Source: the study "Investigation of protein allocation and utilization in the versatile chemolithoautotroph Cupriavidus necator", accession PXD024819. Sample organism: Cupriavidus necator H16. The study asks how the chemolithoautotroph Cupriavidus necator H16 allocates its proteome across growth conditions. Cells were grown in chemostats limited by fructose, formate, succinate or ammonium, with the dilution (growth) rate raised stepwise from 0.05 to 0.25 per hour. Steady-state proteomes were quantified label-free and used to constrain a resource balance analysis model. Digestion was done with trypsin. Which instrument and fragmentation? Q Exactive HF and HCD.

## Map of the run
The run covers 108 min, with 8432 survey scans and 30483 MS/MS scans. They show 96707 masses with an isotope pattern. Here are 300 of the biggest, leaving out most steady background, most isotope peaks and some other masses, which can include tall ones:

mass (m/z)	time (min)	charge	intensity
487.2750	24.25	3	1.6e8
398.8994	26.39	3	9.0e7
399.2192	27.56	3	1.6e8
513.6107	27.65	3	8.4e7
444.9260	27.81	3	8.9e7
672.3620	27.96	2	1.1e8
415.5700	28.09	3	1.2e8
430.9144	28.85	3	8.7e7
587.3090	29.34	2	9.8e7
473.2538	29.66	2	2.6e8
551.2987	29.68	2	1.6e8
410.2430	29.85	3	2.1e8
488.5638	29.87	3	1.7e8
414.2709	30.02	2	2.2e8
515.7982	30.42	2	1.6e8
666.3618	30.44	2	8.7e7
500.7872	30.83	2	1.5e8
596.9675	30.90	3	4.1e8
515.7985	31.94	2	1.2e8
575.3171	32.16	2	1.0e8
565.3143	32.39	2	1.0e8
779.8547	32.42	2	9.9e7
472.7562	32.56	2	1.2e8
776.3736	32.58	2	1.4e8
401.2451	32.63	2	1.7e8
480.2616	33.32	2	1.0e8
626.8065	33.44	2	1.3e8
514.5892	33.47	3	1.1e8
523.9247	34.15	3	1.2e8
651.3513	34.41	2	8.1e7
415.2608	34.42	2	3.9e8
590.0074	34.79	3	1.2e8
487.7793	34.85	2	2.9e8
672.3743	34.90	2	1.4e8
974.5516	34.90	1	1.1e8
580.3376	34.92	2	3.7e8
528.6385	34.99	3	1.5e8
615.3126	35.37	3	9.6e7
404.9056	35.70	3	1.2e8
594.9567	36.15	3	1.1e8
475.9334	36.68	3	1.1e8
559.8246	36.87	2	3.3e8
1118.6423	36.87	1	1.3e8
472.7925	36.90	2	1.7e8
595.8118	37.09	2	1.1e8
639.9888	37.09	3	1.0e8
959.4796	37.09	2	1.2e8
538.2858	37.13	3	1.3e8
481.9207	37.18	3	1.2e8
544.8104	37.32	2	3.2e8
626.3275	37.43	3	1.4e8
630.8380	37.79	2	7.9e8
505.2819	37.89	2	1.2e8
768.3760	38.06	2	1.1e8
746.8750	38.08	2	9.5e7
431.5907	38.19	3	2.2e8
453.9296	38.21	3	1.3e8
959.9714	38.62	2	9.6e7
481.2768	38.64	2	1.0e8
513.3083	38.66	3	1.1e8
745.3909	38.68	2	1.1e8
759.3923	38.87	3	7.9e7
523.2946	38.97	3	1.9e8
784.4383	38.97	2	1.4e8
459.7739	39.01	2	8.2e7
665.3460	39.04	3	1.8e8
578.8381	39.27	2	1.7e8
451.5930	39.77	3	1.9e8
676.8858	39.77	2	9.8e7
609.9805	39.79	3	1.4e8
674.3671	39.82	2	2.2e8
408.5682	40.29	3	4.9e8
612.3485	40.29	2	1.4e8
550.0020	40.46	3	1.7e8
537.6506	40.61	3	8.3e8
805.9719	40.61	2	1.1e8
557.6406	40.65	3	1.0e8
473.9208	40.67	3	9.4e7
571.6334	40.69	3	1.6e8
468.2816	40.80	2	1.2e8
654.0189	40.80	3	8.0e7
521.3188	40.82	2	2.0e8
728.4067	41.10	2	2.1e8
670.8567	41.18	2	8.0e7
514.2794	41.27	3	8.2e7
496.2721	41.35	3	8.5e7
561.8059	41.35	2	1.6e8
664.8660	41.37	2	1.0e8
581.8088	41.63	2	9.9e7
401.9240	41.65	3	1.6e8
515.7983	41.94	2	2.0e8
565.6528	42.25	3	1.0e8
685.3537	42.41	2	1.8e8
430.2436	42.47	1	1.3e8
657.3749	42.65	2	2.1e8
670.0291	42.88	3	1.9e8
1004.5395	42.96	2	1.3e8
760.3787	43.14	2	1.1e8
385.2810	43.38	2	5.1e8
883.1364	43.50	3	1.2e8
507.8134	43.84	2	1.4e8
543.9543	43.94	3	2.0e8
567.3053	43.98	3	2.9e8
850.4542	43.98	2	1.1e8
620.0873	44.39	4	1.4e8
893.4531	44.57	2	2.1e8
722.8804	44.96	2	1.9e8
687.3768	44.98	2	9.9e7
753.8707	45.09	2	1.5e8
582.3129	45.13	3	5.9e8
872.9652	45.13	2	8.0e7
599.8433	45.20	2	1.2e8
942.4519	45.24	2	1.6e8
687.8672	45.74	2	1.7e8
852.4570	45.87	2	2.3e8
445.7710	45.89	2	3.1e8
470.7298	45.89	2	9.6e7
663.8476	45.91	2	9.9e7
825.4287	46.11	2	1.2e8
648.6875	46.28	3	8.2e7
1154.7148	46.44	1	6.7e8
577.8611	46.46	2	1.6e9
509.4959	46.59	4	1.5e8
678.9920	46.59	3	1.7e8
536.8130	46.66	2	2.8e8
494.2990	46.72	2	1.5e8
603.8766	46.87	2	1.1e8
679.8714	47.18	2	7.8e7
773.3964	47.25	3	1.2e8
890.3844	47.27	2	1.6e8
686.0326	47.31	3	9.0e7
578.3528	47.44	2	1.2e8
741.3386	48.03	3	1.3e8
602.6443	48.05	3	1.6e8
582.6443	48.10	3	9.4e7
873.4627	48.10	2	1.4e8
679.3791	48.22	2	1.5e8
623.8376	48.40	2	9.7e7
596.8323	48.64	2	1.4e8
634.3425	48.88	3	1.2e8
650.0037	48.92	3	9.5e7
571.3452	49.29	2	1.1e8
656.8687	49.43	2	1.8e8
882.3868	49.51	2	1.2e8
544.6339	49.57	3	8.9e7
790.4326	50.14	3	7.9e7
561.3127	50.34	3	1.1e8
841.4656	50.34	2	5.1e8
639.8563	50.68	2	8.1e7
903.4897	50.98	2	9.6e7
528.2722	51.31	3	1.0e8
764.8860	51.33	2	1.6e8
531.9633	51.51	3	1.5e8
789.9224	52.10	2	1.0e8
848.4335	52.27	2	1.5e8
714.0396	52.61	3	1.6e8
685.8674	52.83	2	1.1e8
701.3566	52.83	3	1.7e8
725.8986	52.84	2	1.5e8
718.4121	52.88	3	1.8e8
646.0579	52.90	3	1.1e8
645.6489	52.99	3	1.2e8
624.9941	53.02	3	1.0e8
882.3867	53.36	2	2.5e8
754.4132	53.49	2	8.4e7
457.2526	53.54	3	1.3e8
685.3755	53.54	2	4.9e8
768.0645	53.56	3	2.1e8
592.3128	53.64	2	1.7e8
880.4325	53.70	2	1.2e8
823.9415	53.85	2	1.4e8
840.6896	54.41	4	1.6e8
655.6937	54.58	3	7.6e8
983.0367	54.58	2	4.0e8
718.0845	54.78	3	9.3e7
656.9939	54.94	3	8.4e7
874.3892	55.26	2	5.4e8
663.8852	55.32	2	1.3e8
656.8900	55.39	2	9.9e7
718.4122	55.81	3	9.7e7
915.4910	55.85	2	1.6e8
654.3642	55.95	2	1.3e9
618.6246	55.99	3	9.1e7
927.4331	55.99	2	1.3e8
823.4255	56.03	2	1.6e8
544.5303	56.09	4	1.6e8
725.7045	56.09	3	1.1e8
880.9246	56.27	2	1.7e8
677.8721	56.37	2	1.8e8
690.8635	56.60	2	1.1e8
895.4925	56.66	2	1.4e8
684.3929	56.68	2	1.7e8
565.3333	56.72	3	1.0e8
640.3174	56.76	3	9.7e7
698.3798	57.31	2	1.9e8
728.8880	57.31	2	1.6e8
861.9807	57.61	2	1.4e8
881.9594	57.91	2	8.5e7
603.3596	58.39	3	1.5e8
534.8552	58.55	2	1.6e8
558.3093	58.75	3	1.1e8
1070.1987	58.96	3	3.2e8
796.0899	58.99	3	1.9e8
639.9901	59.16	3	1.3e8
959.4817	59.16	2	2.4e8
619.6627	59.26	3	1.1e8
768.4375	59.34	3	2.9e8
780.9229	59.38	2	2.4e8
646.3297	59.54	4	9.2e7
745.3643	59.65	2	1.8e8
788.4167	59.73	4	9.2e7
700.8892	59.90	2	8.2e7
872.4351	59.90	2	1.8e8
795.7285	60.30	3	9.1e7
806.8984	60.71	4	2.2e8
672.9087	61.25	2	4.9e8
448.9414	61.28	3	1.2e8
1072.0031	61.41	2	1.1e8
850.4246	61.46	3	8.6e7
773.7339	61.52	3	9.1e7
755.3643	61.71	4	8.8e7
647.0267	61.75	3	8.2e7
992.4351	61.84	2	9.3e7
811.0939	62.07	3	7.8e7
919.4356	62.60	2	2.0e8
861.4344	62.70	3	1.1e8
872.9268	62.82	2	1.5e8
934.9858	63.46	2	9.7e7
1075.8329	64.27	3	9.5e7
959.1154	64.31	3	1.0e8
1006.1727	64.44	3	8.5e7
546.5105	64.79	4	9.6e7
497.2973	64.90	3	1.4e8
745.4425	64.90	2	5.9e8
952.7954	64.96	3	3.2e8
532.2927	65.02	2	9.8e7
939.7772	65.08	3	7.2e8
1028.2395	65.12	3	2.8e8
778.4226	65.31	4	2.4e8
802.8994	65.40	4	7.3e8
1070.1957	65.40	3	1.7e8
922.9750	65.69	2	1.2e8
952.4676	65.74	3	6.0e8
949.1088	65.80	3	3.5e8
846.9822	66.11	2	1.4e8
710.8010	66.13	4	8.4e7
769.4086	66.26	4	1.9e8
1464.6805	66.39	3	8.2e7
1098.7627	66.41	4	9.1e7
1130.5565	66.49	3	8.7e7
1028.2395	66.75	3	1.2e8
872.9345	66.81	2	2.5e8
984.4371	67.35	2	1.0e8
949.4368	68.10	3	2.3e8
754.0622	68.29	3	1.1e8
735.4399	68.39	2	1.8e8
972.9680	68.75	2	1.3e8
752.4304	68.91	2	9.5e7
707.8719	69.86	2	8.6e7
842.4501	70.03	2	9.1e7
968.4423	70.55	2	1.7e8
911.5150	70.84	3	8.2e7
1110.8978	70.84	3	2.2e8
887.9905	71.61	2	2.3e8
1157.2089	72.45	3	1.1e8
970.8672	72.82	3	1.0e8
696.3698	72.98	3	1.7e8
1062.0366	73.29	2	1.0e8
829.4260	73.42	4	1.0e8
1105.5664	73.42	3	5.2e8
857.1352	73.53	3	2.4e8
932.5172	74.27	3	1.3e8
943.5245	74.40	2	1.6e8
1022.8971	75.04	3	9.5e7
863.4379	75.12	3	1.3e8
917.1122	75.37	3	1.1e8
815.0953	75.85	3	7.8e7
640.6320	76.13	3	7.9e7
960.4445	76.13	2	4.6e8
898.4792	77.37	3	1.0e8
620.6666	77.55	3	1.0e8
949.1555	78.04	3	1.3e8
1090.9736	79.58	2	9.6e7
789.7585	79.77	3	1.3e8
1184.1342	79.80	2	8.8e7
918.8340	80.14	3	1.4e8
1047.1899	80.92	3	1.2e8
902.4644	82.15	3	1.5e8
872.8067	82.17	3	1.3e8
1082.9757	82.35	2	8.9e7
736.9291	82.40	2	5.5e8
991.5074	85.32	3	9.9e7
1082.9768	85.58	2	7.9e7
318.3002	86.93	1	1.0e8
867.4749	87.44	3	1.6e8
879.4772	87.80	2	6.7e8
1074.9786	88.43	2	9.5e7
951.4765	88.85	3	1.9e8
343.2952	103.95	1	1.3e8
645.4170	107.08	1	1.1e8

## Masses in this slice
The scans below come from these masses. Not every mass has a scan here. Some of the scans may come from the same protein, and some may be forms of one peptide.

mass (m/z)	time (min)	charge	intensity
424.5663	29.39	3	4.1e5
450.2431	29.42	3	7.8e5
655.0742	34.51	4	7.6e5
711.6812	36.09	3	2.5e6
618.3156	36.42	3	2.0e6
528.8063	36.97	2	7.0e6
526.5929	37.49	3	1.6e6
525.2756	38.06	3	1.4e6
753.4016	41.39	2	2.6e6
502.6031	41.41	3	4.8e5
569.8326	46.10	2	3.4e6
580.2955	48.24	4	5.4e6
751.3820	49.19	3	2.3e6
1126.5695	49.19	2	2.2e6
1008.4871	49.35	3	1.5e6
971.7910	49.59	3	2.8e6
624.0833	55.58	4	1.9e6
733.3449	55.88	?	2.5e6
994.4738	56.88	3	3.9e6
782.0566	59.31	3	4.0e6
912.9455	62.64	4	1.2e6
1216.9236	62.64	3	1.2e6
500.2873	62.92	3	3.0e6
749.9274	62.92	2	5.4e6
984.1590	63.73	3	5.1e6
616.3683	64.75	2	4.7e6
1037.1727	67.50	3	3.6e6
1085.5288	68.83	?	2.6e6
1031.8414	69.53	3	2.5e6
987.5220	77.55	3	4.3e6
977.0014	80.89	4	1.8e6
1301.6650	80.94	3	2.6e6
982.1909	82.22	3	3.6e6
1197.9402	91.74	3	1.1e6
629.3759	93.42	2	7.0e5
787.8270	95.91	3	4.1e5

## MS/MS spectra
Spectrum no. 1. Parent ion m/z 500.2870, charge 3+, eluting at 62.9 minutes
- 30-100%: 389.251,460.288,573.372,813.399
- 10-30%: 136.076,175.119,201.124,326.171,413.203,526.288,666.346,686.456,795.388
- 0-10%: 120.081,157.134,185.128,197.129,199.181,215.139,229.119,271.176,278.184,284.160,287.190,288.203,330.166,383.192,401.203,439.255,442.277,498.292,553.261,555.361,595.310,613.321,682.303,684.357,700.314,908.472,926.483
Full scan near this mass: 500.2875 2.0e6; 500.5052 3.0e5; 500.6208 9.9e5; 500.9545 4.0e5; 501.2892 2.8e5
What each peak is: y1 +R at 175.12; y2 +L at 288.20; y3 +T at 389.25; y4 +A at 460.29; y5 +L at 573.37; y5++ at 287.19; y6 +I at 686.46; b3 +SPV at 284.16; b4 +E at 413.20; b5 +I at 526.29; b6 +S at 613.32; b7 +A at 684.36; b8 +E at 813.40; b9 +I at 926.48; y2-NH3 at 271.18; y4-H2O at 442.28; y5-H2O at 555.36; y5-H2O++ at 278.18; b6-H2O at 595.31; b7-H2O at 666.35; b8-H2O at 795.39; b9-H2O at 908.47; a5 at 498.29; internal-LA-CO at 157.13; internal-LA at 185.13; internal-PV at 197.13; internal-IS at 201.12; internal-TL at 215.14; internal-VE at 229.12; internal-PVE at 326.17; internal-EIS at 330.17; internal-EISA at 401.20; internal-PVEI at 439.26
Match: SPVEISAEILATLR - 98%
Protein: Chaperone protein HscA homolog (hscA, Q0KCG7)

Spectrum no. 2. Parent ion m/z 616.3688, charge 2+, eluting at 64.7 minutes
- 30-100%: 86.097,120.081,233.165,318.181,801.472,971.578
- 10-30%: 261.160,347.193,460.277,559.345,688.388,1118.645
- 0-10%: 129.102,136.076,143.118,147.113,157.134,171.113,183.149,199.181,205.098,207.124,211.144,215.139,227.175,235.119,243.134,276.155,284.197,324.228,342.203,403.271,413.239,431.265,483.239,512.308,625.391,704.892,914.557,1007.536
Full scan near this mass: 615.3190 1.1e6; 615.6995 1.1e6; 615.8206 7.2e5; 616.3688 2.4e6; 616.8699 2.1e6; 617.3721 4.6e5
What each peak is: y1 +K at 147.11; y2 +E at 276.16; y3 +A at 347.19; y4 +I at 460.28; y5 +V at 559.35; y6 +E at 688.39; y7 +L at 801.47; y8 +L at 914.56; y9 +G at 971.58; y10 +F at 1118.65; b2 +LF at 261.16; b3 +G at 318.18; b4 +L at 431.27; y1-H2O at 129.10; a2 at 233.17; a4 at 403.27; internal-GL-CO at 143.12; internal-GL at 171.11; internal-LL-CO at 199.18; internal-FG at 205.10; internal-LE-CO at 215.14; internal-LL at 227.18; internal-LE at 243.13; internal-GLL at 284.20; internal-LEV at 342.20; internal-GLLE at 413.24; L/I immonium at 86.10; F immonium at 120.08
Match: LFGLLEVIAEK - 99%
Protein: IclR family transcriptional regulator (H16_B1889, Q0K003)

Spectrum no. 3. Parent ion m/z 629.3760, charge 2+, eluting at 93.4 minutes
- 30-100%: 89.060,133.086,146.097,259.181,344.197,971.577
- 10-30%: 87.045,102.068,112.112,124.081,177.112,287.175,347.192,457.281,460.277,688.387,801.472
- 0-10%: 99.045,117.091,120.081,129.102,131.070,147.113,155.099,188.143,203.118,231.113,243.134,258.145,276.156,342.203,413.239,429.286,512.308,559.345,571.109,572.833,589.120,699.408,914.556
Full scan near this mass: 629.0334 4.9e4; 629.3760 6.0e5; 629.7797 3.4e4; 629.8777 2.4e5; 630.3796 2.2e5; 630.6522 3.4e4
Against scan 2, the neutral mass is about 26.01 Da heavier. Shared peaks include that scan's y2, y3, y4, y5, y6, y7, y8 and y9. Moved by the same mass: that scan's b2 to 287.18, b3 to 344.20, b4 to 457.28.
What each peak is: y1 +K at 147.11; y2 +E at 276.16; y3 +A at 347.19; y4 +I at 460.28; y5 +V at 559.35; y6 +E at 688.39; y7 +L at 801.47; y8 +L at 914.56; y9 +G at 971.58; b2 +[Delta:H(2)C(2)]-LF at 287.18; b3 +G at 344.20; b4 +L at 457.28; b6 +LE at 699.41; y1-H2O at 129.10; y2-H2O at 258.15; a1 at 112.11; a2 at 259.18; a4 at 429.29; internal-LE at 243.13; internal-LEV at 342.20; internal-GLLE at 413.24; F immonium at 120.08
Match: [Delta:H(2)C(2)]-LFGLLEVIAEK - 75%; something unlisted - 25%
Protein: IclR family transcriptional regulator (H16_B1889, Q0K003), if the peptide is right

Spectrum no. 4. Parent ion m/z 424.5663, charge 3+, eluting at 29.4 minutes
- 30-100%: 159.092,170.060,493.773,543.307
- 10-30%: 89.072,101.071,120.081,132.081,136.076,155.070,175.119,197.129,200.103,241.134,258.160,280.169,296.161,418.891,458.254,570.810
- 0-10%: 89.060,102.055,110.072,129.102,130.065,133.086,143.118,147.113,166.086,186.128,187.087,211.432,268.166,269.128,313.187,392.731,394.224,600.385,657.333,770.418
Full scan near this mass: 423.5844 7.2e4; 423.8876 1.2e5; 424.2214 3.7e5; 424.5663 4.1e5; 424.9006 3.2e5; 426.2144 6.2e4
What each peak is: y1 +R at 175.12; y4++ +RVE at 280.17; y6++ +ID at 394.22; y7++ +Q at 458.25; y8++ +A at 493.77; y9++ +V at 543.31; y5-NH3 at 657.33; y6-NH3 at 770.42; a2 at 258.16; prec-NH3+++ at 418.89; internal-AQ at 200.10; internal-AQI at 313.19; Q immonium at 101.07; E immonium at 102.06; W immonium at 159.09
Match: WVAQIDRVER - 99%
Protein: Acetolactate synthase large subunit (H16_A2231, Q0K9J3)

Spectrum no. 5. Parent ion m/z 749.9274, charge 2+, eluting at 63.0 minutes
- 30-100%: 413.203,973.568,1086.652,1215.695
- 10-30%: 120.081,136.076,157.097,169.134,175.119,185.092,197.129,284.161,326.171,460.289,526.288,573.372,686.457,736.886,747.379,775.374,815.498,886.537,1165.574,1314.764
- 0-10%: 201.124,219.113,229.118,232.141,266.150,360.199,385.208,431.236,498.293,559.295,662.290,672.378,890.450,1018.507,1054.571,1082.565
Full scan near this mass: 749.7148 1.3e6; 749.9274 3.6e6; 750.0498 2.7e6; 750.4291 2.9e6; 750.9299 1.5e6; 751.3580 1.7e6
Same neutral mass as scan 1, at another charge and at about the same time. Shared peaks include scan 1's b3, b4, b5, y1, y4, y5 and y6.
What each peak is: y1 +R at 175.12; y4 +ATL at 460.29; y5 +L at 573.37; y6 +I at 686.46; y7 +E at 815.50; y8 +A at 886.54; y9 +S at 973.57; y10 +I at 1086.65; y11 +E at 1215.70; y12 +V at 1314.76; b2 +SP at 185.09; b3 +V at 284.16; b4 +E at 413.20; b5 +I at 526.29; b3-H2O at 266.15; a2 at 157.10; a4 at 385.21; a5 at 498.29; internal-PV-CO at 169.13; internal-PV at 197.13; internal-IS at 201.12; internal-VE at 229.12; internal-PVE at 326.17
Match: SPVEISAEILATLR - 99%
Protein: Chaperone protein HscA homolog (hscA, Q0KCG7)

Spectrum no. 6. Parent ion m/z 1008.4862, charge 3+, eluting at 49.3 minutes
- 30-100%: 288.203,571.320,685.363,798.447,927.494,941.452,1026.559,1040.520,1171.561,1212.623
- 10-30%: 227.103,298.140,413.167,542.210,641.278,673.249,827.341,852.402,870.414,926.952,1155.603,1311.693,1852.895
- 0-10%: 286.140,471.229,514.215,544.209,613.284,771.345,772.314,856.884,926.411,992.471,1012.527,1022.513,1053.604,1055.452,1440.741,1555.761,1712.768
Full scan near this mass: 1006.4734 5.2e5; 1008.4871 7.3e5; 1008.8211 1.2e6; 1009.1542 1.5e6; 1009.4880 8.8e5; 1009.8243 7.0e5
What each peak is: y2 +LR at 288.20; y5 +PAD at 571.32; y6 +N at 685.36; y7 +I at 798.45; y8 +E at 927.49; y9 +V at 1026.56; y10 +E at 1155.60; y11 +G at 1212.62; y12 +V at 1311.69; y13 +E at 1440.74; y14 +D at 1555.76; y17 +PEA at 1852.90; y17++ at 926.95; y18++ +M at 992.47; b7 at 771.35; b8 +V at 870.41; b9 +A at 941.45; b9++ at 471.23; b10 +V at 1040.52; b11 +M at 1171.56; b16 at 1712.77; b16++ at 856.88; b8-H2O at 852.40; b10-H2O at 1022.51; a10 at 1012.53; internal-PE at 227.10; internal-EVG at 286.14; internal-PEA at 298.14; internal-PEAD at 413.17; internal-PEADE at 542.21; internal-PEADEV at 641.28
Match: IHTSAC[Carbamidomethyl]TVAVMPEADEVGEVEINPADLR - 99%
Protein: Peptide chain release factor 1 (prfA, A0AAE5ZHF3)

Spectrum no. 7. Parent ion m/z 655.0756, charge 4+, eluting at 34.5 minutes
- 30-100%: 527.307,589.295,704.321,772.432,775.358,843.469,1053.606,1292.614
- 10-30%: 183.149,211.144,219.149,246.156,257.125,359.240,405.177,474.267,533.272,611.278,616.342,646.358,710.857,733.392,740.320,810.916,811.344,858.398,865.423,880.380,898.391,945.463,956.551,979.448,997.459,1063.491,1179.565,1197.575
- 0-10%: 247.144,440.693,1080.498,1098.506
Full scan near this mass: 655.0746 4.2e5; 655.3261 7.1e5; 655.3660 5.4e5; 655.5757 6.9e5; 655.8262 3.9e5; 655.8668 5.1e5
What each peak is: y2 +AR at 246.16; y3 +I at 359.24; y4 +D at 474.27; y5 +D at 589.30; y6 +D at 704.32; y7 +A at 775.36; y9 +GL at 945.46; y12 +PSY at 1292.61; y13++ +K at 710.86; y15++ +TV at 810.92; b6 at 611.28; b7 +E at 740.32; b9 +AS at 898.39; b10 +V at 997.46; b11 +T at 1098.51; b12 +V at 1197.58; b17++ at 865.42; b9-H2O at 880.38; b9-H2O++ at 440.69; b10-H2O at 979.45; b11-H2O at 1080.50; b12-H2O at 1179.57; internal-PSYG at 405.18
Match: ETHSGVEASVTVKPSYGLADDDIAR - 99%
Protein: Chaperone protein HscA homolog (hscA, Q0KCG7)

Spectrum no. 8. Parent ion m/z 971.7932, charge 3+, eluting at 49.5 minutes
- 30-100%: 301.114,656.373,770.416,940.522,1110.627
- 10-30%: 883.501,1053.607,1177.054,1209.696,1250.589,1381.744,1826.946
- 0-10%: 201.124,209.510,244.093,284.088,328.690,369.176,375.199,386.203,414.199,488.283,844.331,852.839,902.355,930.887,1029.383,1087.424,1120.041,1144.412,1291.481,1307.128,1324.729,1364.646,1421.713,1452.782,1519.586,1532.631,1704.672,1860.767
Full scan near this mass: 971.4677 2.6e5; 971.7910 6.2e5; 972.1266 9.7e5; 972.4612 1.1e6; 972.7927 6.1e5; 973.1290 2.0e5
What each peak is: y3 +AER at 375.20; y4 +L at 488.28; y6 +PA at 656.37; y6++ at 328.69; y7 +N at 770.42; y8 +I at 883.50; y9 +G at 940.52; y10 +I at 1053.61; y11 +G at 1110.63; y12 +V at 1209.70; y13 +D at 1324.73; y14 +G at 1381.74; y15 +A at 1452.78; y18 +PNY at 1826.95; y22++ at 1177.05; y23++ +F at 1250.59; y24++ +L at 1307.13; y25++ +D at 1364.65; b3 +GQD at 301.11; b4 +L at 414.20; b9 at 1087.42; b13 at 1532.63; b15 +GD at 1704.67; b15++ at 852.84; b17 +VG at 1860.77; b17++ at 930.89; b3-NH3 at 284.09; b15-NH3++ at 844.33; a4 at 386.20; internal-QD at 244.09
Match: GQDLFDNC[Carbamidomethyl]HPNYAGDVGIGINPALAER - 99%
Protein: Acetolactate synthase large subunit (H16_A2231, Q0K9J3)

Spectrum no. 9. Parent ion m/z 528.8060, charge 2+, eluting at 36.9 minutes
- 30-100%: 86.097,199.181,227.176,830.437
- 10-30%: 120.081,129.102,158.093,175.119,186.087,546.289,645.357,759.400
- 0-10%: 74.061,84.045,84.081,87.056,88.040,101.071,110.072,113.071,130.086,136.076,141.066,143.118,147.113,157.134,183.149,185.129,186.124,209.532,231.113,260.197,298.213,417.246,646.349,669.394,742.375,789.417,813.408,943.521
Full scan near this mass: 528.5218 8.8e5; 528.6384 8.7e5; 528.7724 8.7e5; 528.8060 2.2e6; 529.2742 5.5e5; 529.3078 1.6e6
What each peak is: y1 +R at 175.12; y3 +LE at 417.25; y4 +E at 546.29; y5 +V at 645.36; y6 +N at 759.40; y7 +A at 830.44; y8 +L at 943.52; b2 +LL at 227.18; b3 +A at 298.21; y1-NH3 at 158.09; y6-NH3 at 742.38; y7-NH3 at 813.41; a2 at 199.18; internal-LA-CO at 157.13; internal-LA at 185.13; internal-AN at 186.09; E-H2O immonium at 84.05; L/I immonium at 86.10; N immonium at 87.06
Match: LLANVELER - 99%
Protein: IclR family transcriptional regulator (H16_B1889, Q0K003)

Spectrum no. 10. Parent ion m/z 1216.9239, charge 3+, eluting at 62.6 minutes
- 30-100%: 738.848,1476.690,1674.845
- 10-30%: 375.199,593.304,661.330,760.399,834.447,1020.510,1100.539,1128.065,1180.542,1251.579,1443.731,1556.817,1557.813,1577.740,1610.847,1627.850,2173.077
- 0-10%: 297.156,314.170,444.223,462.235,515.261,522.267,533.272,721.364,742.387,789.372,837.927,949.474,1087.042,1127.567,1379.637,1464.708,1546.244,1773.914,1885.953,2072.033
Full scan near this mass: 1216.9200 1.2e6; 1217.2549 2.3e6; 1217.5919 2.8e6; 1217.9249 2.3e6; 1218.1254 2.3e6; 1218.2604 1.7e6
What each peak is: y3 +AER at 375.20; y4 +F at 522.27; y5 +A at 593.30; y5++ at 297.16; y6 +Q at 721.36; y7 +L at 834.45; y8 +D at 949.47; y9 +A at 1020.51; y10 +C[Carbamidomethyl] at 1180.54; y11 +A at 1251.58; y12 +Q at 1379.64; y13 +P at 1476.69; y13++ at 738.85; y14 +T at 1577.74; y14++ at 789.37; y29++ at 1546.24; b3 +LAE at 314.17; b10 at 1100.54; b13 +PFV at 1443.73; b14 +L at 1556.82; b15 +A at 1627.85; b19 at 1885.95; b20 +W at 2072.03; b21 +T at 2173.08; b21++ at 1087.04; b28++ at 1464.71; b14 M+1 at 1557.81
Match: LAEMLDAAERPFVLAGGSGWTPQAC[Carbamidomethyl]ADLQAFAER - 99%
Protein: Acetolactate synthase large subunit (H16_A2231, Q0K9J3)

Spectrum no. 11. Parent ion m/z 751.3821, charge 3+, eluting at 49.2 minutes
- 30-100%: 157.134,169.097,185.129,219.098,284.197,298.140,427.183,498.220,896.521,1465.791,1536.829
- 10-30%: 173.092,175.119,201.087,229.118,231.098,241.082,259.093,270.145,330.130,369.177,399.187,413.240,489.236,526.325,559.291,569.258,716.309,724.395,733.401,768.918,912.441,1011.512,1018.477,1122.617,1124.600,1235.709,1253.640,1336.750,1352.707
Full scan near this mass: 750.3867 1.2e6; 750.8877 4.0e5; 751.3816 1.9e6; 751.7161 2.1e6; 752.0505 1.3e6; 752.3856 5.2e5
What each peak is: y2 +AE at 219.10; y7 at 716.31; b2 +AL at 185.13; b3 +V at 284.20; b4 +E at 413.24; b5 +L at 526.33; b8 +VDR at 896.52; b10 +PE at 1122.62; b11 +I at 1235.71; b12 +T at 1336.75; b13 +E at 1465.79; b13++ at 733.40; b14 +A at 1536.83; b14++ at 768.92; y2-H2O at 201.09; b13-H2O++ at 724.40; a2 at 157.13; internal-AP at 169.10; internal-VE at 229.12; internal-TE at 231.10; internal-EE-H2O at 241.08; internal-EE at 259.09; internal-EAP at 298.14; internal-AEE at 330.13; internal-EAPA at 369.18; internal-TEAP at 399.19; internal-PAEE at 427.18; internal-PAEEA at 498.22; internal-PAEEAA at 569.26
Match: ALVELVDRPEITEAPAEEAAE - 99%
Protein: Large ribosomal subunit protein bL17 (rplQ, Q0K646)

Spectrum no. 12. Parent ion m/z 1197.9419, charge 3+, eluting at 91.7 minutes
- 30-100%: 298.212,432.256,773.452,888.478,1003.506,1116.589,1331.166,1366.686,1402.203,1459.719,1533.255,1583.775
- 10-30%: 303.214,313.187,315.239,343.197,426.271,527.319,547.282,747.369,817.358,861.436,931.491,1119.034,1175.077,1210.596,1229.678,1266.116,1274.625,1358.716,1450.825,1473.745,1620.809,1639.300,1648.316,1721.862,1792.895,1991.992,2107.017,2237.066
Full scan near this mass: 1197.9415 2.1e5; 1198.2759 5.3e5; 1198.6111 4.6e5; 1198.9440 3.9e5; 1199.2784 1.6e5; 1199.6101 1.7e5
What each peak is: none
Match: none found

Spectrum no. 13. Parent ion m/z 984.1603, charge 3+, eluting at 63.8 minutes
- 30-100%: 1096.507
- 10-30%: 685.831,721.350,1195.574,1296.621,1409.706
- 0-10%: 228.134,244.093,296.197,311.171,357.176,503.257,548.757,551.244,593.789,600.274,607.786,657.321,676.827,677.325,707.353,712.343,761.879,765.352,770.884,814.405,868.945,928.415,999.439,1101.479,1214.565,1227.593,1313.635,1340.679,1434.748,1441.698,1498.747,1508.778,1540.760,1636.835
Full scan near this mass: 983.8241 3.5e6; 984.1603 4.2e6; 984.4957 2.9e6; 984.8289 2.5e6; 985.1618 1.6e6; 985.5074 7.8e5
What each peak is: y4 at 503.26; y6 +FD at 765.35; y7 +Y at 928.42; y9 +PA at 1096.51; y9++ at 548.76; y10 +V at 1195.57; y11 +T at 1296.62; y12 +I at 1409.71; y13 +V at 1508.78; y15 +GA at 1636.84; b5 at 600.27; b7 +TL at 814.41; b10 +GDD at 1101.48; b10++ at 551.24; b11 +L at 1214.57; b11++ at 607.79; b12 +V at 1313.64; b12++ at 657.32; b13++ +G at 685.83; b14 +A at 1441.70; b14++ at 721.35; b15 +V at 1540.76; b15++ at 770.88; b13-H2O++ at 676.83; b14-H2O++ at 712.34; b15-H2O++ at 761.88; b17-H2O++ at 868.95; internal-VGA at 228.13; b13-H2O++ M+1 at 677.33
Match: QRAEDTLGDDLVGAVITVPAYFDEAQR at M+1 - 99%
Protein: Chaperone protein HscA homolog (hscA, Q0KCG7)

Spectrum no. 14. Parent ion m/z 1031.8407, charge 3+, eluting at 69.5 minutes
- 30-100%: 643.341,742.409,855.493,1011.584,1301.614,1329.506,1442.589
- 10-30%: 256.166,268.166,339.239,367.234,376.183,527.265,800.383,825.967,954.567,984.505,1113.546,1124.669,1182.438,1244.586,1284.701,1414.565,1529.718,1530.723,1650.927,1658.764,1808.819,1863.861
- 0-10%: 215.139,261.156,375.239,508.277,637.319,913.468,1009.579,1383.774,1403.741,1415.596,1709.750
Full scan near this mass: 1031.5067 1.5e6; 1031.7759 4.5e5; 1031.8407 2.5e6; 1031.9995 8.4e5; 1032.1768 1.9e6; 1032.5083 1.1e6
What each peak is: y3 +GGK at 261.16; y4 +D at 376.18; y7 +PAV at 643.34; y8 +V at 742.41; y9 +L at 855.49; y10 +V at 954.57; y11 +G at 1011.58; y12 +I at 1124.67; y13 +C[Carbamidomethyl] at 1284.70; y14 +V at 1383.77; y17 +PGL at 1650.93; y17++ at 825.97; b10 at 1182.44; b11 +F at 1329.51; b12 +L at 1442.59; b15 +PGL at 1709.75; b16 +V at 1808.82; internal-LPG at 268.17; internal-PGLV at 367.23; internal-PGLVC[Carbamidomethyl] at 527.27
Match: RDGYAMDDEEFLPGLVC[Carbamidomethyl]IGVLVPAVDGGK at M+1 - 90%
Protein: IclR family transcriptional regulator (H16_B1889, Q0K003)

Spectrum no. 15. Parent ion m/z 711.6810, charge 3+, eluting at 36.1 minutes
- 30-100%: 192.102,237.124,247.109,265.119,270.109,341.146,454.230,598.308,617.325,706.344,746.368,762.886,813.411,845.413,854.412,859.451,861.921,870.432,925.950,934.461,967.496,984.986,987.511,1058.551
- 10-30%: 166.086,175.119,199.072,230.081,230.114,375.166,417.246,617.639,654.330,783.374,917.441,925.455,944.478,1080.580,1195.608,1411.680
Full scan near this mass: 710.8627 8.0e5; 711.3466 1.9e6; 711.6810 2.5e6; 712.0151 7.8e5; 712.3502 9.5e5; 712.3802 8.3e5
What each peak is: y1 +R at 175.12; y3 +LE at 417.25; y5 +AE at 617.33; y6 +E at 746.37; y7 +L at 859.45; y8 +Q at 987.51; y9 +A at 1058.55; y10 +H at 1195.61; y10++ at 598.31; y12 +TD at 1411.68; y12++ at 706.34; y13++ +L at 762.89; y14++ +T at 813.41; y15++ +N at 870.43; y16++ +Q at 934.46; y17++ +T at 984.99; b2 +YT at 265.12; y15-NH3++ at 861.92; y16-H2O++ at 925.46; y16-NH3++ at 925.95; b2-H2O at 247.11; b3-H2O at 375.17; a2 at 237.12; internal-TQ at 230.11
Match: YTQNTLTDHAQLEAELER at M+1 - 99%
Protein: IclR family transcriptional regulator (H16_B1889, Q0K003)

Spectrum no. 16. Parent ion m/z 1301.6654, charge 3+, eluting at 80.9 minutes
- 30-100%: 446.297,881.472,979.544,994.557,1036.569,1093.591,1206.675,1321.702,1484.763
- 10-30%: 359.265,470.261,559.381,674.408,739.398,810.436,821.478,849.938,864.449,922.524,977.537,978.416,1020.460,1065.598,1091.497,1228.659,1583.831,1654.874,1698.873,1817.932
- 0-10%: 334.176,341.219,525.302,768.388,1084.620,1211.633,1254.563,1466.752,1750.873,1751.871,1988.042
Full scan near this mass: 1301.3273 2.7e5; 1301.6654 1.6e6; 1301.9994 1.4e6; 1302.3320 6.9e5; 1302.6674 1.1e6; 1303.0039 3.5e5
What each peak is: y3 +VLK at 359.27; y4 +S at 446.30; y5 +I at 559.38; y6 +D at 674.41; y7 +F at 821.48; y8 +T at 922.52; y9 +G at 979.54; y10 +G at 1036.57; y11 +G at 1093.59; y12 +L at 1206.68; y13 +D at 1321.70; y14 +Y at 1484.76; y15 +V at 1583.83; y16 +A at 1654.87; y17 +Y at 1817.93; y19 +GI at 1988.04; b3 +LLN at 341.22; b4 +E at 470.26; b7 +PTA at 739.40; b8 +A at 810.44; b9 +A at 881.47; b10 +I at 994.56; b11 +A at 1065.60; b12 +Y at 1228.66; b17 at 1698.87; y14-H2O at 1466.75; b9-NH3 at 864.45; b10-NH3 at 977.54; b12-NH3 at 1211.63; internal-YGL at 334.18; internal-PTAAAI at 525.30
Match: LLNEPTAAAIAYGLDNASEGIYAVYDLGGGTFDISVLK at M+1 - 99%
Protein: Chaperone protein HscA homolog (hscA, Q0KCG7)

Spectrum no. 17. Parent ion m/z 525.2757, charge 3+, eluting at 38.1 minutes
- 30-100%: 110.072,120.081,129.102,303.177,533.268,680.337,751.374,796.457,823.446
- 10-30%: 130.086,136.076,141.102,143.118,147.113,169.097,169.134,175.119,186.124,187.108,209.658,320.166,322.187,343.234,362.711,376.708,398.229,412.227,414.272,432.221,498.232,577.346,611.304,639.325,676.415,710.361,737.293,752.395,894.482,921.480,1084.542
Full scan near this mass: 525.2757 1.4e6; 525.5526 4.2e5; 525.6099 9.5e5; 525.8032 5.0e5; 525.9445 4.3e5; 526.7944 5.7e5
What each peak is: y1 +R at 175.12; y2 +Q at 303.18; y3 +E at 432.22; y4 +T at 533.27; y5 +F at 680.34; y6 +A at 751.37; y8 +GL at 921.48; y9 +Y at 1084.54; y10++ +H at 611.30; b2 +AP at 169.10; b7 at 710.36; b8 +L at 823.45; b8++ at 412.23; b9 +A at 894.48; a2 at 141.10; internal-ALH at 322.19; internal-PALHYG at 639.33; H immonium at 110.07; F immonium at 120.08; Y immonium at 136.08
Match: APALHYGLAFTEQR - 99%
Protein: M48 family peptidase (E6A55_02805, A0AAE5ZBR9)

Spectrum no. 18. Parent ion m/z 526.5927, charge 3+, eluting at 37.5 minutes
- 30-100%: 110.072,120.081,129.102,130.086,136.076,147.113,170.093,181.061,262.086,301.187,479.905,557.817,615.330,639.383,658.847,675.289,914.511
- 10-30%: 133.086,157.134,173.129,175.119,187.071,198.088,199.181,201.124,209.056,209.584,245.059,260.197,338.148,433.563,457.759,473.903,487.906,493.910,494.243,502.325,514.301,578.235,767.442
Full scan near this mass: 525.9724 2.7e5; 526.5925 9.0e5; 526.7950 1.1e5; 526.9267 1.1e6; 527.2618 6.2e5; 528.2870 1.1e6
What each peak is: y1 +K at 147.11; y2 +I at 260.20; y4 +EL at 502.33; y5 +H at 639.38; y6 +Q at 767.44; y7 +F at 914.51; y7++ at 457.76; y8++ +L at 514.30; y9++ +S at 557.82; y10++ +N[Deamidated] at 615.33; y11++ +S at 658.85; b2 +NM[Oxidation] at 262.09; y1-H2O at 129.10; y1-NH3 at 130.09; b2-CH4SO at 198.09; b2-NH3 at 245.06; internal-SL-CO at 173.13; internal-SL at 201.12; H immonium at 110.07; F immonium at 120.08
Match: NM[Oxidation]SN[Deamidated]SLFQHELIK - 99%
Protein: Large ribosomal subunit protein bL17 (rplQ, Q0K646)

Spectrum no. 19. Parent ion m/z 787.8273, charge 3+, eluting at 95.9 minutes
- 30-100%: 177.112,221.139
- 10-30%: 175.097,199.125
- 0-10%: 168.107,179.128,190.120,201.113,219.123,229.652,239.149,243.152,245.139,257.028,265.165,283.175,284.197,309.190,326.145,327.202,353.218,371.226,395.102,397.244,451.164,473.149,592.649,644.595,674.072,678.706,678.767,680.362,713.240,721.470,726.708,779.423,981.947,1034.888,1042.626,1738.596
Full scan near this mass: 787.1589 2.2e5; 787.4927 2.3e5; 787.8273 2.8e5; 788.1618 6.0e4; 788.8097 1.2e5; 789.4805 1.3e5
What each peak is: none
Match: unknown

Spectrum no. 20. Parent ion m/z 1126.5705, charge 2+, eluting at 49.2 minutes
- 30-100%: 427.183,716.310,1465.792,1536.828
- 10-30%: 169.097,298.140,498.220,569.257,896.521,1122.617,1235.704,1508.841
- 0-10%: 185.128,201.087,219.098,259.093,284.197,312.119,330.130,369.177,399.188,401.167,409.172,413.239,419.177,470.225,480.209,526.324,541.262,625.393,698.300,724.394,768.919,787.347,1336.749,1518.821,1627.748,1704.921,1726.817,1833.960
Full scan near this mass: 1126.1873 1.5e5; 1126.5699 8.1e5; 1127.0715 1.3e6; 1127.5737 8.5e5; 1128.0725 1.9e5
The same neutral mass as scan 11, in a different charge state and at about the same time. Recurring here: scan 11's b10, b11, b12, b13, b14, b14++, y2 and y7.
What each peak is: y2 +AE at 219.10; y4 +EA at 419.18; y7 +PAE at 716.31; y8 +A at 787.35; y15 at 1627.75; y16 +V at 1726.82; b2 +AL at 185.13; b3 +V at 284.20; b4 +E at 413.24; b5 +L at 526.32; b6 +V at 625.39; b8 +DR at 896.52; b10 +PE at 1122.62; b11 +I at 1235.70; b12 +T at 1336.75; b13 +E at 1465.79; b14 +A at 1536.83; b14++ at 768.92; b16 +PA at 1704.92; b17 +E at 1833.96; y2-H2O at 201.09; y4-H2O at 401.17; y7-H2O at 698.30; b13-H2O++ at 724.39; b14-H2O at 1518.82; a14 at 1508.84; internal-AP at 169.10; internal-EE at 259.09; internal-EAP at 298.14; internal-AEE-H2O at 312.12; internal-AEE at 330.13; internal-EAPA at 369.18; internal-TEAP at 399.19; internal-PAEE at 427.18; internal-PAEEA at 498.22; internal-PAEEAA at 569.26
Match: ALVELVDRPEITEAPAEEAAE - 99%
Protein: Large ribosomal subunit protein bL17 (rplQ, Q0K646)

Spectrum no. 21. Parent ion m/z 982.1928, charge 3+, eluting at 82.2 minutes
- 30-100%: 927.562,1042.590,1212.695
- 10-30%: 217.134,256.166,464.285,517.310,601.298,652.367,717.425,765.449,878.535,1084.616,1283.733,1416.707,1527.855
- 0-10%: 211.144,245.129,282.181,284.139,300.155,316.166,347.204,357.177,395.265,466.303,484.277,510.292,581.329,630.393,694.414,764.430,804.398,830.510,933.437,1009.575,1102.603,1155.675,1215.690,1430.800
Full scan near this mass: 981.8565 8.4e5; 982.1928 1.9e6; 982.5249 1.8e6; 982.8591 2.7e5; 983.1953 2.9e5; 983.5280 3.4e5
What each peak is: y3 +TAR at 347.20; y5 +GL at 517.31; y6 +L at 630.39; y7 +S at 717.43; y8 +I at 830.51; y9 +P at 927.56; y9++ at 464.29; y10 +D at 1042.59; y11 +L at 1155.68; y12 +G at 1212.70; y13 +A at 1283.73; y14 +F at 1430.80; y15 +P at 1527.86; y15++ at 764.43; b3 +AIA at 256.17; b5 +LD at 484.28; b6 +P at 581.33; b7 +A at 652.37; b8 +L at 765.45; b9 +L at 878.54; b10 +M at 1009.58; b13 +YDE at 1416.71; internal-PI at 211.14; internal-PF-CO at 217.13; internal-PF at 245.13; internal-PAL at 282.18; internal-ALD at 300.16; internal-PFA at 316.17; internal-AGLD at 357.18; internal-PALL at 395.27; internal-PFAGLD at 601.30
Match: AIALDPALLMYDEPFAGLDPISLGLTAR at M+1 - 99%
Protein: ABC transporter ATP-binding protein (ttg2A, Q0K676)

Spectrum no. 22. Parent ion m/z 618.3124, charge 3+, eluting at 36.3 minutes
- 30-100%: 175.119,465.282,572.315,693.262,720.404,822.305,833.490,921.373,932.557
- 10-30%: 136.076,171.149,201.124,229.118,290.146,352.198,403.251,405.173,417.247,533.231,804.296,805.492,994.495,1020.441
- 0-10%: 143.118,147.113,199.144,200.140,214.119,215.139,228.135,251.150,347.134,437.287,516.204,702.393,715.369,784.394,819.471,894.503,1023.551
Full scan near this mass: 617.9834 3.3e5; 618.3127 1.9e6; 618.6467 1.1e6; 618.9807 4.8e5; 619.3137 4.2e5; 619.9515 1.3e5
What each peak is: y1 +R at 175.12; y2 +D at 290.15; y3 +D at 405.17; y4 +Q at 533.23; y5 +C[Carbamidomethyl] at 693.26; y5++ at 347.13; y6 +E at 822.31; y7 +V at 921.37; y8 +V at 1020.44; b2 +LT at 215.14; b3 +H at 352.20; b4 +L at 465.28; b7 +PTG at 720.40; b8 +I at 833.49; b8++ at 417.25; b9 +V at 932.56; y4-NH3 at 516.20; y6-H2O at 804.30; b7-H2O at 702.39; a4 at 437.29; a8 at 805.49; internal-VV-CO at 171.15; internal-VV at 199.14; internal-VE-CO at 201.12; internal-VE at 229.12; internal-HL at 251.15
Match: LTHLPTGIVVEC[Carbamidomethyl]QDDR - 99%
Protein: Peptide chain release factor 1 (prfA, A0AAE5ZHF3)

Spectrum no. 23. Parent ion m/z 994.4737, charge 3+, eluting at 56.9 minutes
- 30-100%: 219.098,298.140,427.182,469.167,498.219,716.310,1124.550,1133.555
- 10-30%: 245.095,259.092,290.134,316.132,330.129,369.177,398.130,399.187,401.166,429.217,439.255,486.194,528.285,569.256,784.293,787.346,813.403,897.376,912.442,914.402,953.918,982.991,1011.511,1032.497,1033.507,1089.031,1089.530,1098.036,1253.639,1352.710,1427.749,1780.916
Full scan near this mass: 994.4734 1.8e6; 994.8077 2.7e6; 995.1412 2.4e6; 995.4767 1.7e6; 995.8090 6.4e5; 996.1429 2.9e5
Against scan 20, the neutral mass is about 729.27 Da heavier. Recurring here: scan 20's y2, y7 and y8. Shifted by that mass, divided by the ion's charge: that scan's b2 to 914.40 (b9 here), b14++ to 1133.56 (b21++ here).
What each peak is: y2 +AE at 219.10; y3 +A at 290.13; y7 at 716.31; y8 +A at 787.35; b5 at 486.19; b9 at 914.40; b15++ at 813.40; b18++ +PEI at 982.99; b19++ +T at 1033.51; b20++ +E at 1098.04; b21++ +A at 1133.56; y4-H2O at 401.17; b4-NH3 at 398.13; b5-NH3 at 469.17; b8-NH3 at 784.29; b9-NH3 at 897.38; b20-H2O++ at 1089.03; b20-NH3++ at 1089.53; b21-H2O++ at 1124.55; internal-PM[Oxidation] at 245.10; internal-EE at 259.09; internal-EAP at 298.14; internal-APM[Oxidation] at 316.13; internal-AEE at 330.13; internal-EAPA at 369.18; internal-TEAP at 399.19; internal-PAEE at 427.18; internal-PM[Oxidation]AL at 429.22; internal-PAEEA at 498.22; internal-PM[Oxidation]ALV at 528.29; internal-PAEEAA at 569.26
Match: QGDNAPM[Oxidation]ALVELVDRPEITEAPAEEAAE - 90%
Protein: Large ribosomal subunit protein bL17 (rplQ, Q0K646)

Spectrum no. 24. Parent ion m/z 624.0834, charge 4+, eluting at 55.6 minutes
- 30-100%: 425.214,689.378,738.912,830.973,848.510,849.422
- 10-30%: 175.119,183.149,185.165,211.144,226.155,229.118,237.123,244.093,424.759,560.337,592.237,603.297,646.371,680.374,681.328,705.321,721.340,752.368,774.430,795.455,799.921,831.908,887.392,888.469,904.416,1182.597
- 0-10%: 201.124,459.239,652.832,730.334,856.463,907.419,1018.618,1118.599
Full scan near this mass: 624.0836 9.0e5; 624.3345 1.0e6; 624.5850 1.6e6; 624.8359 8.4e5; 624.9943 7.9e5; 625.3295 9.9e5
What each peak is: y1 +R at 175.12; y7 at 848.51; y7++ at 424.76; y9 +GL at 1018.62; y10++ +T at 560.34; y12++ +EE at 689.38; y13++ +V at 738.91; y14++ +L at 795.46; y15++ +A at 830.97; b2 +DQ at 244.09; b5 +SFN at 592.24; b6 +L at 705.32; b8 +QA at 904.42; y12-H2O++ at 680.37; b8-NH3 at 887.39; internal-LP-CO at 183.15; internal-VE-CO at 201.12; internal-LP at 211.14; internal-PK at 226.16; internal-VE at 229.12
Match: DQSFNLQALVEETGLPKPTLHR - 99%
Protein: IclR family transcriptional regulator (H16_B1889, Q0K003)

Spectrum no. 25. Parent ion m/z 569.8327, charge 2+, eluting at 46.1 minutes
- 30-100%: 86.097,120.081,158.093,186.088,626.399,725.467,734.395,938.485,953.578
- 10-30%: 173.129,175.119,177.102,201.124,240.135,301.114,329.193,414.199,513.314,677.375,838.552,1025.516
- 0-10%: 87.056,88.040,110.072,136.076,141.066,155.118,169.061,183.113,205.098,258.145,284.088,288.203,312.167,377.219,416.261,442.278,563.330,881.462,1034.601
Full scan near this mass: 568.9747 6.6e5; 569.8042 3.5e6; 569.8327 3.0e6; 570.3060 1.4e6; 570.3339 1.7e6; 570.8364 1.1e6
What each peak is: y1 +R at 175.12; y3 +GP at 329.19; y4 +I at 442.28; y5 +A at 513.31; y6 +L at 626.40; y7 +V at 725.47; y8 +L at 838.55; y9 +D at 953.58; b2 +NA at 186.09; b3 +D at 301.11; b4 +L at 414.20; y3-NH3 at 312.17; b2-NH3 at 169.06; b3-NH3 at 284.09; a1 at 87.06; a2 at 158.09; L/I immonium at 86.10; D immonium at 88.04
Match: NADLVLAIGPR - 99%
Protein: Acetolactate synthase large subunit (H16_A2231, Q0K9J3)
Further peaks fit a co-eluting peptide: LSGFGNFQLR, charge 2, m/z 569.80; its peaks: b2 at 201.12; b3 at 258.15; y2 at 288.20; y3 at 416.26; y4 at 563.33; y5 at 677.38; y6 at 734.40; y7 at 881.46; y8 at 938.49; y9 at 1025.52

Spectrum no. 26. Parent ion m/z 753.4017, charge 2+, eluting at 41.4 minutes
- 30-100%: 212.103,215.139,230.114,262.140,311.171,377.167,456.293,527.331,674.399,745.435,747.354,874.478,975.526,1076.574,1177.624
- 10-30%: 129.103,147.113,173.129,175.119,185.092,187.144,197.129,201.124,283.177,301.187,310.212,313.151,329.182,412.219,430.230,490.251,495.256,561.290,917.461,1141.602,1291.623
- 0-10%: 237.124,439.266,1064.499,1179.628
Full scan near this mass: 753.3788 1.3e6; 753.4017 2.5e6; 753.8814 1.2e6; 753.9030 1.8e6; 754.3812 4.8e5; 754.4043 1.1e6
What each peak is: y1 +R at 175.12; y4 +PAL at 456.29; y5 +A at 527.33; y6 +F at 674.40; y7 +A at 745.44; y8 +E at 874.48; y9 +T at 975.53; y10 +T at 1076.57; y11 +T at 1177.62; b3 +GAT at 230.11; b4 +V at 329.18; b5 +T at 430.23; y4-NH3 at 439.27; b3-H2O at 212.10; b4-H2O at 311.17; b5-H2O at 412.22; a4 at 301.19; internal-TV-CO at 173.13; internal-TV at 201.12
Match: GATVTTTEAFAPALR - 99%
Protein: Acetolactate synthase large subunit (H16_A2231, Q0K9J3)

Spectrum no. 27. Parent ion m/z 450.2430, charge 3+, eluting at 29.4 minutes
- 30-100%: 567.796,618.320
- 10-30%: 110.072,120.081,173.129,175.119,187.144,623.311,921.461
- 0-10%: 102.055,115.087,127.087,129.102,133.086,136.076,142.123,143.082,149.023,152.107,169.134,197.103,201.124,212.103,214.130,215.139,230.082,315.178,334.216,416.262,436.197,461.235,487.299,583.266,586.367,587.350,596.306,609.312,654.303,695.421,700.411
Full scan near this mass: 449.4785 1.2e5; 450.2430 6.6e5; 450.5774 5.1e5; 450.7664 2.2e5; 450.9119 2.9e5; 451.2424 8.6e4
What each peak is: y1 +R at 175.12; y3 +C[Carbamidomethyl]T at 436.20; y4 +F at 583.27; y5 +A at 654.30; y8 +PGL at 921.46; y8++ at 461.24; y10++ +GR at 567.80; y11++ +T at 618.32; b2 +LT at 215.14; b7 at 695.42; y11-H2O++ at 609.31; a2 at 187.14; internal-GR at 214.13; internal-TGR at 315.18; F immonium at 120.08
Match: LTGRPGLAFC[Carbamidomethyl]TR - 99%
Protein: Acetolactate synthase large subunit (H16_A2231, Q0K9J3)

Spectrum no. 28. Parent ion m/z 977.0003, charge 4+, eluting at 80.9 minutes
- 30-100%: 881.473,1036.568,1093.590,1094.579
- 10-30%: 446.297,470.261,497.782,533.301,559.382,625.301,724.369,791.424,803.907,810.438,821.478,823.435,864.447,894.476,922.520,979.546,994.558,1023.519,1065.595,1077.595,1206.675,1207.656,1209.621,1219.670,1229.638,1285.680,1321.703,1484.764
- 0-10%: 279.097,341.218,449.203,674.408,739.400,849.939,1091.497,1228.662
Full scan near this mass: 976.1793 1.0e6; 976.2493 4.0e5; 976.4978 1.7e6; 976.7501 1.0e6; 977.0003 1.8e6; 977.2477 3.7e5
What each peak is: y4 at 446.30; y5 +I at 559.38; y6 +D at 674.41; y7 +F at 821.48; y8 +T at 922.52; y9 +G at 979.55; y10 +G at 1036.57; y11 +G at 1093.59; y12 +L at 1206.68; y13 +D at 1321.70; y14 +Y at 1484.76; b3 +LLN at 341.22; b4 +E at 470.26; b7 +PTA at 739.40; b8 +A at 810.44; b9 +A at 881.47; b10 +I at 994.56; b11 +A at 1065.60; b12 +Y at 1228.66; b13 +G at 1285.68; b9-NH3 at 864.45; internal-YD at 279.10; internal-YGLD at 449.20
Match: LLNEPTAAAIAYGLDNASEGIYAVYDLGGGTFDISVLK at M+3 - 98%
Protein: Chaperone protein HscA homolog (hscA, Q0KCG7)

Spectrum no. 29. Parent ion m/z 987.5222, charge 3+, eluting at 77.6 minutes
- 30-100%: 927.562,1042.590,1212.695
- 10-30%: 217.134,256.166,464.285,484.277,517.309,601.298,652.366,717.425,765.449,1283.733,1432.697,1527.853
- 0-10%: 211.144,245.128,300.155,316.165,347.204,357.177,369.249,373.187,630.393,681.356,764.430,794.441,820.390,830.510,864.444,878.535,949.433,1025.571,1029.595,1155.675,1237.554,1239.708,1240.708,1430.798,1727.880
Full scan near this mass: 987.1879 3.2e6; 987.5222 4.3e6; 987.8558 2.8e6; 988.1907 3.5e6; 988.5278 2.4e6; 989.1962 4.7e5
What each peak is: y3 +TAR at 347.20; y5 +GL at 517.31; y6 +L at 630.39; y7 +S at 717.43; y8 +I at 830.51; y9 +P at 927.56; y9++ at 464.29; y10 +D at 1042.59; y11 +L at 1155.68; y12 +G at 1212.70; y13 +A at 1283.73; y14 +F at 1430.80; y15 +P at 1527.85; y15++ at 764.43; b3 +AIA at 256.17; b4 +L at 369.25; b5 +D at 484.28; b7 +PA at 652.37; b8 +L at 765.45; b9 +L at 878.54; b10 +M[Oxidation] at 1025.57; b13 +YDE at 1432.70; internal-PI at 211.14; internal-PF-CO at 217.13; internal-PF at 245.13; internal-ALD at 300.16; internal-PFA at 316.17; internal-AGLD at 357.18; internal-PFAG at 373.19; internal-PFAGLD at 601.30
Match: AIALDPALLM[Oxidation]YDEPFAGLDPISLGLTAR at M+1 - 99%
Protein: ABC transporter ATP-binding protein (ttg2A, Q0K676)

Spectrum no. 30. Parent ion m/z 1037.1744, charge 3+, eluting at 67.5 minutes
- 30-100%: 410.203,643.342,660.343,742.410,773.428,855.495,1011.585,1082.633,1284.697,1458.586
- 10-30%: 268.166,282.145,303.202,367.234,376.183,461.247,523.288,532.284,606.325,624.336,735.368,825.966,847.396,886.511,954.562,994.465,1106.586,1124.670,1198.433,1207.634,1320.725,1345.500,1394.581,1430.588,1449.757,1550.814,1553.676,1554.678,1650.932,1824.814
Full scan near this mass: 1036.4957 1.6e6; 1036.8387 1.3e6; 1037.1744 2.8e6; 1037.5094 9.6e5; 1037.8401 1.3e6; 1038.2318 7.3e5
What each peak is: y4 at 376.18; y7 +PAV at 643.34; y8 +V at 742.41; y9 +L at 855.50; y10 +V at 954.56; y11 +G at 1011.59; y12 +I at 1124.67; y13 +C[Carbamidomethyl] at 1284.70; y17 at 1650.93; y17++ at 825.97; b10 at 1198.43; b11 +F at 1345.50; b12 +L at 1458.59; b16 at 1824.81; b12-CH4SO at 1394.58; a12 at 1430.59; internal-LPG at 268.17; internal-PGLV at 367.23
Match: RDGYAM[Oxidation]DDEEFLPGLVC[Carbamidomethyl]IGVLVPAVDGGK at M+1 - 90%
Protein: IclR family transcriptional regulator (H16_B1889, Q0K003)

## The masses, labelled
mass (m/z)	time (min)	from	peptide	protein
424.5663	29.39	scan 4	WVAQIDRVER	Acetolactate synthase large subunit (Q0K9J3)
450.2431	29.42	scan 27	LTGRPGLAFC[Carbamidomethyl]TR	Acetolactate synthase large subunit (Q0K9J3)
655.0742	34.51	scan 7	ETHSGVEASVTVKPSYGLADDDIAR	hscA
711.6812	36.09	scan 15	YTQNTLTDHAQLEAELER at M+1	IclR family transcriptional regulator (Q0K003)
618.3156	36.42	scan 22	LTHLPTGIVVEC[Carbamidomethyl]QDDR	prfA
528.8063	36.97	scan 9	LLANVELER	IclR family transcriptional regulator (Q0K003)
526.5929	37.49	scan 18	NM[Oxidation]SN[Deamidated]SLFQHELIK	rplQ
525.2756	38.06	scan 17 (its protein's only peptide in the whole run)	APALHYGLAFTEQR	M48 family peptidase (A0AAE5ZBR9) (rests on one peptide)
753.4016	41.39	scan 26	GATVTTTEAFAPALR	Acetolactate synthase large subunit (Q0K9J3)
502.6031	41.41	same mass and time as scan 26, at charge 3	GATVTTTEAFAPALR	Acetolactate synthase large subunit (Q0K9J3)
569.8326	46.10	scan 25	NADLVLAIGPR	Acetolactate synthase large subunit (Q0K9J3)
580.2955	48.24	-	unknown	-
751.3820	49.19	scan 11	ALVELVDRPEITEAPAEEAAE	rplQ
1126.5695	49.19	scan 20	ALVELVDRPEITEAPAEEAAE	rplQ
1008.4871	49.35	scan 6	IHTSAC[Carbamidomethyl]TVAVMPEADEVGEVEINPADLR	prfA
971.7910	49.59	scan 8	GQDLFDNC[Carbamidomethyl]HPNYAGDVGIGINPALAER	Acetolactate synthase large subunit (Q0K9J3)
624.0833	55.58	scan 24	DQSFNLQALVEETGLPKPTLHR	IclR family transcriptional regulator (Q0K003)
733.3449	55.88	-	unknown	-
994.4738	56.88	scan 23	QGDNAPM[Oxidation]ALVELVDRPEITEAPAEEAAE	rplQ
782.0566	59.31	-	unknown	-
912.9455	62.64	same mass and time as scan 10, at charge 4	LAEMLDAAERPFVLAGGSGWTPQAC[Carbamidomethyl]ADLQAFAER	Acetolactate synthase large subunit (Q0K9J3)
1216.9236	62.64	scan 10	LAEMLDAAERPFVLAGGSGWTPQAC[Carbamidomethyl]ADLQAFAER	Acetolactate synthase large subunit (Q0K9J3)
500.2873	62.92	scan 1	SPVEISAEILATLR	hscA
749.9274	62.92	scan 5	SPVEISAEILATLR	hscA
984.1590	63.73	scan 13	QRAEDTLGDDLVGAVITVPAYFDEAQR at M+1	hscA
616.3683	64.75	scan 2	LFGLLEVIAEK	IclR family transcriptional regulator (Q0K003)
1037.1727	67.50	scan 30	RDGYAM[Oxidation]DDEEFLPGLVC[Carbamidomethyl]IGVLVPAVDGGK at M+1	IclR family transcriptional regulator (Q0K003)
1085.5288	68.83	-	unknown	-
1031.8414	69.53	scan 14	RDGYAMDDEEFLPGLVC[Carbamidomethyl]IGVLVPAVDGGK at M+1	IclR family transcriptional regulator (Q0K003)
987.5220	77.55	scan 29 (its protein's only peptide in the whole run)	AIALDPALLM[Oxidation]YDEPFAGLDPISLGLTAR at M+1	ttg2A (rests on one peptide)
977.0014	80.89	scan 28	LLNEPTAAAIAYGLDNASEGIYAVYDLGGGTFDISVLK at M+3	hscA
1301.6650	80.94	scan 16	LLNEPTAAAIAYGLDNASEGIYAVYDLGGGTFDISVLK at M+1	hscA
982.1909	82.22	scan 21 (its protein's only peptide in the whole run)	AIALDPALLMYDEPFAGLDPISLGLTAR at M+1	ttg2A (rests on one peptide)
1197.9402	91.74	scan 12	unknown	-
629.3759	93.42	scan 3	[Delta:H(2)C(2)]-LFGLLEVIAEK (uncertain)	IclR family transcriptional regulator (Q0K003), if the peptide is right
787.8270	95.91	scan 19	unknown	-

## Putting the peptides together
- Scans 1, 5, 7, 13, 16 and 28: 4 peptides of Chaperone protein HscA homolog (hscA, Q0KCG7). These scans cover residues 124-164, 181-218 and 491-515 of its 621 residues.
- Scans 2, 9, 14, 15, 24 and 30: 5 peptides of IclR family transcriptional regulator (H16_B1889, Q0K003). These scans cover residues 22-54, 167-193 and 196-224 of its 276 residues. Scan 3 may belong here too.
- Scans 4, 8, 10, 25, 26 and 27: 6 peptides of Acetolactate synthase large subunit (H16_A2231, Q0K9J3). These scans cover residues 79-90, 143-152, 208-241, 252-278, 281-291 and 524-538 of its 577 residues.
- Scans 6 and 22: 2 peptides of Peptide chain release factor 1 (prfA, A0AAE5ZHF3). These scans cover residues 196-223 and 246-261 of its 360 residues.
- Scans 11, 18, 20 and 23: 3 peptides of Large ribosomal subunit protein bL17 (rplQ, Q0K646). These scans cover residues 23-35 and 104-131 of its 131 residues.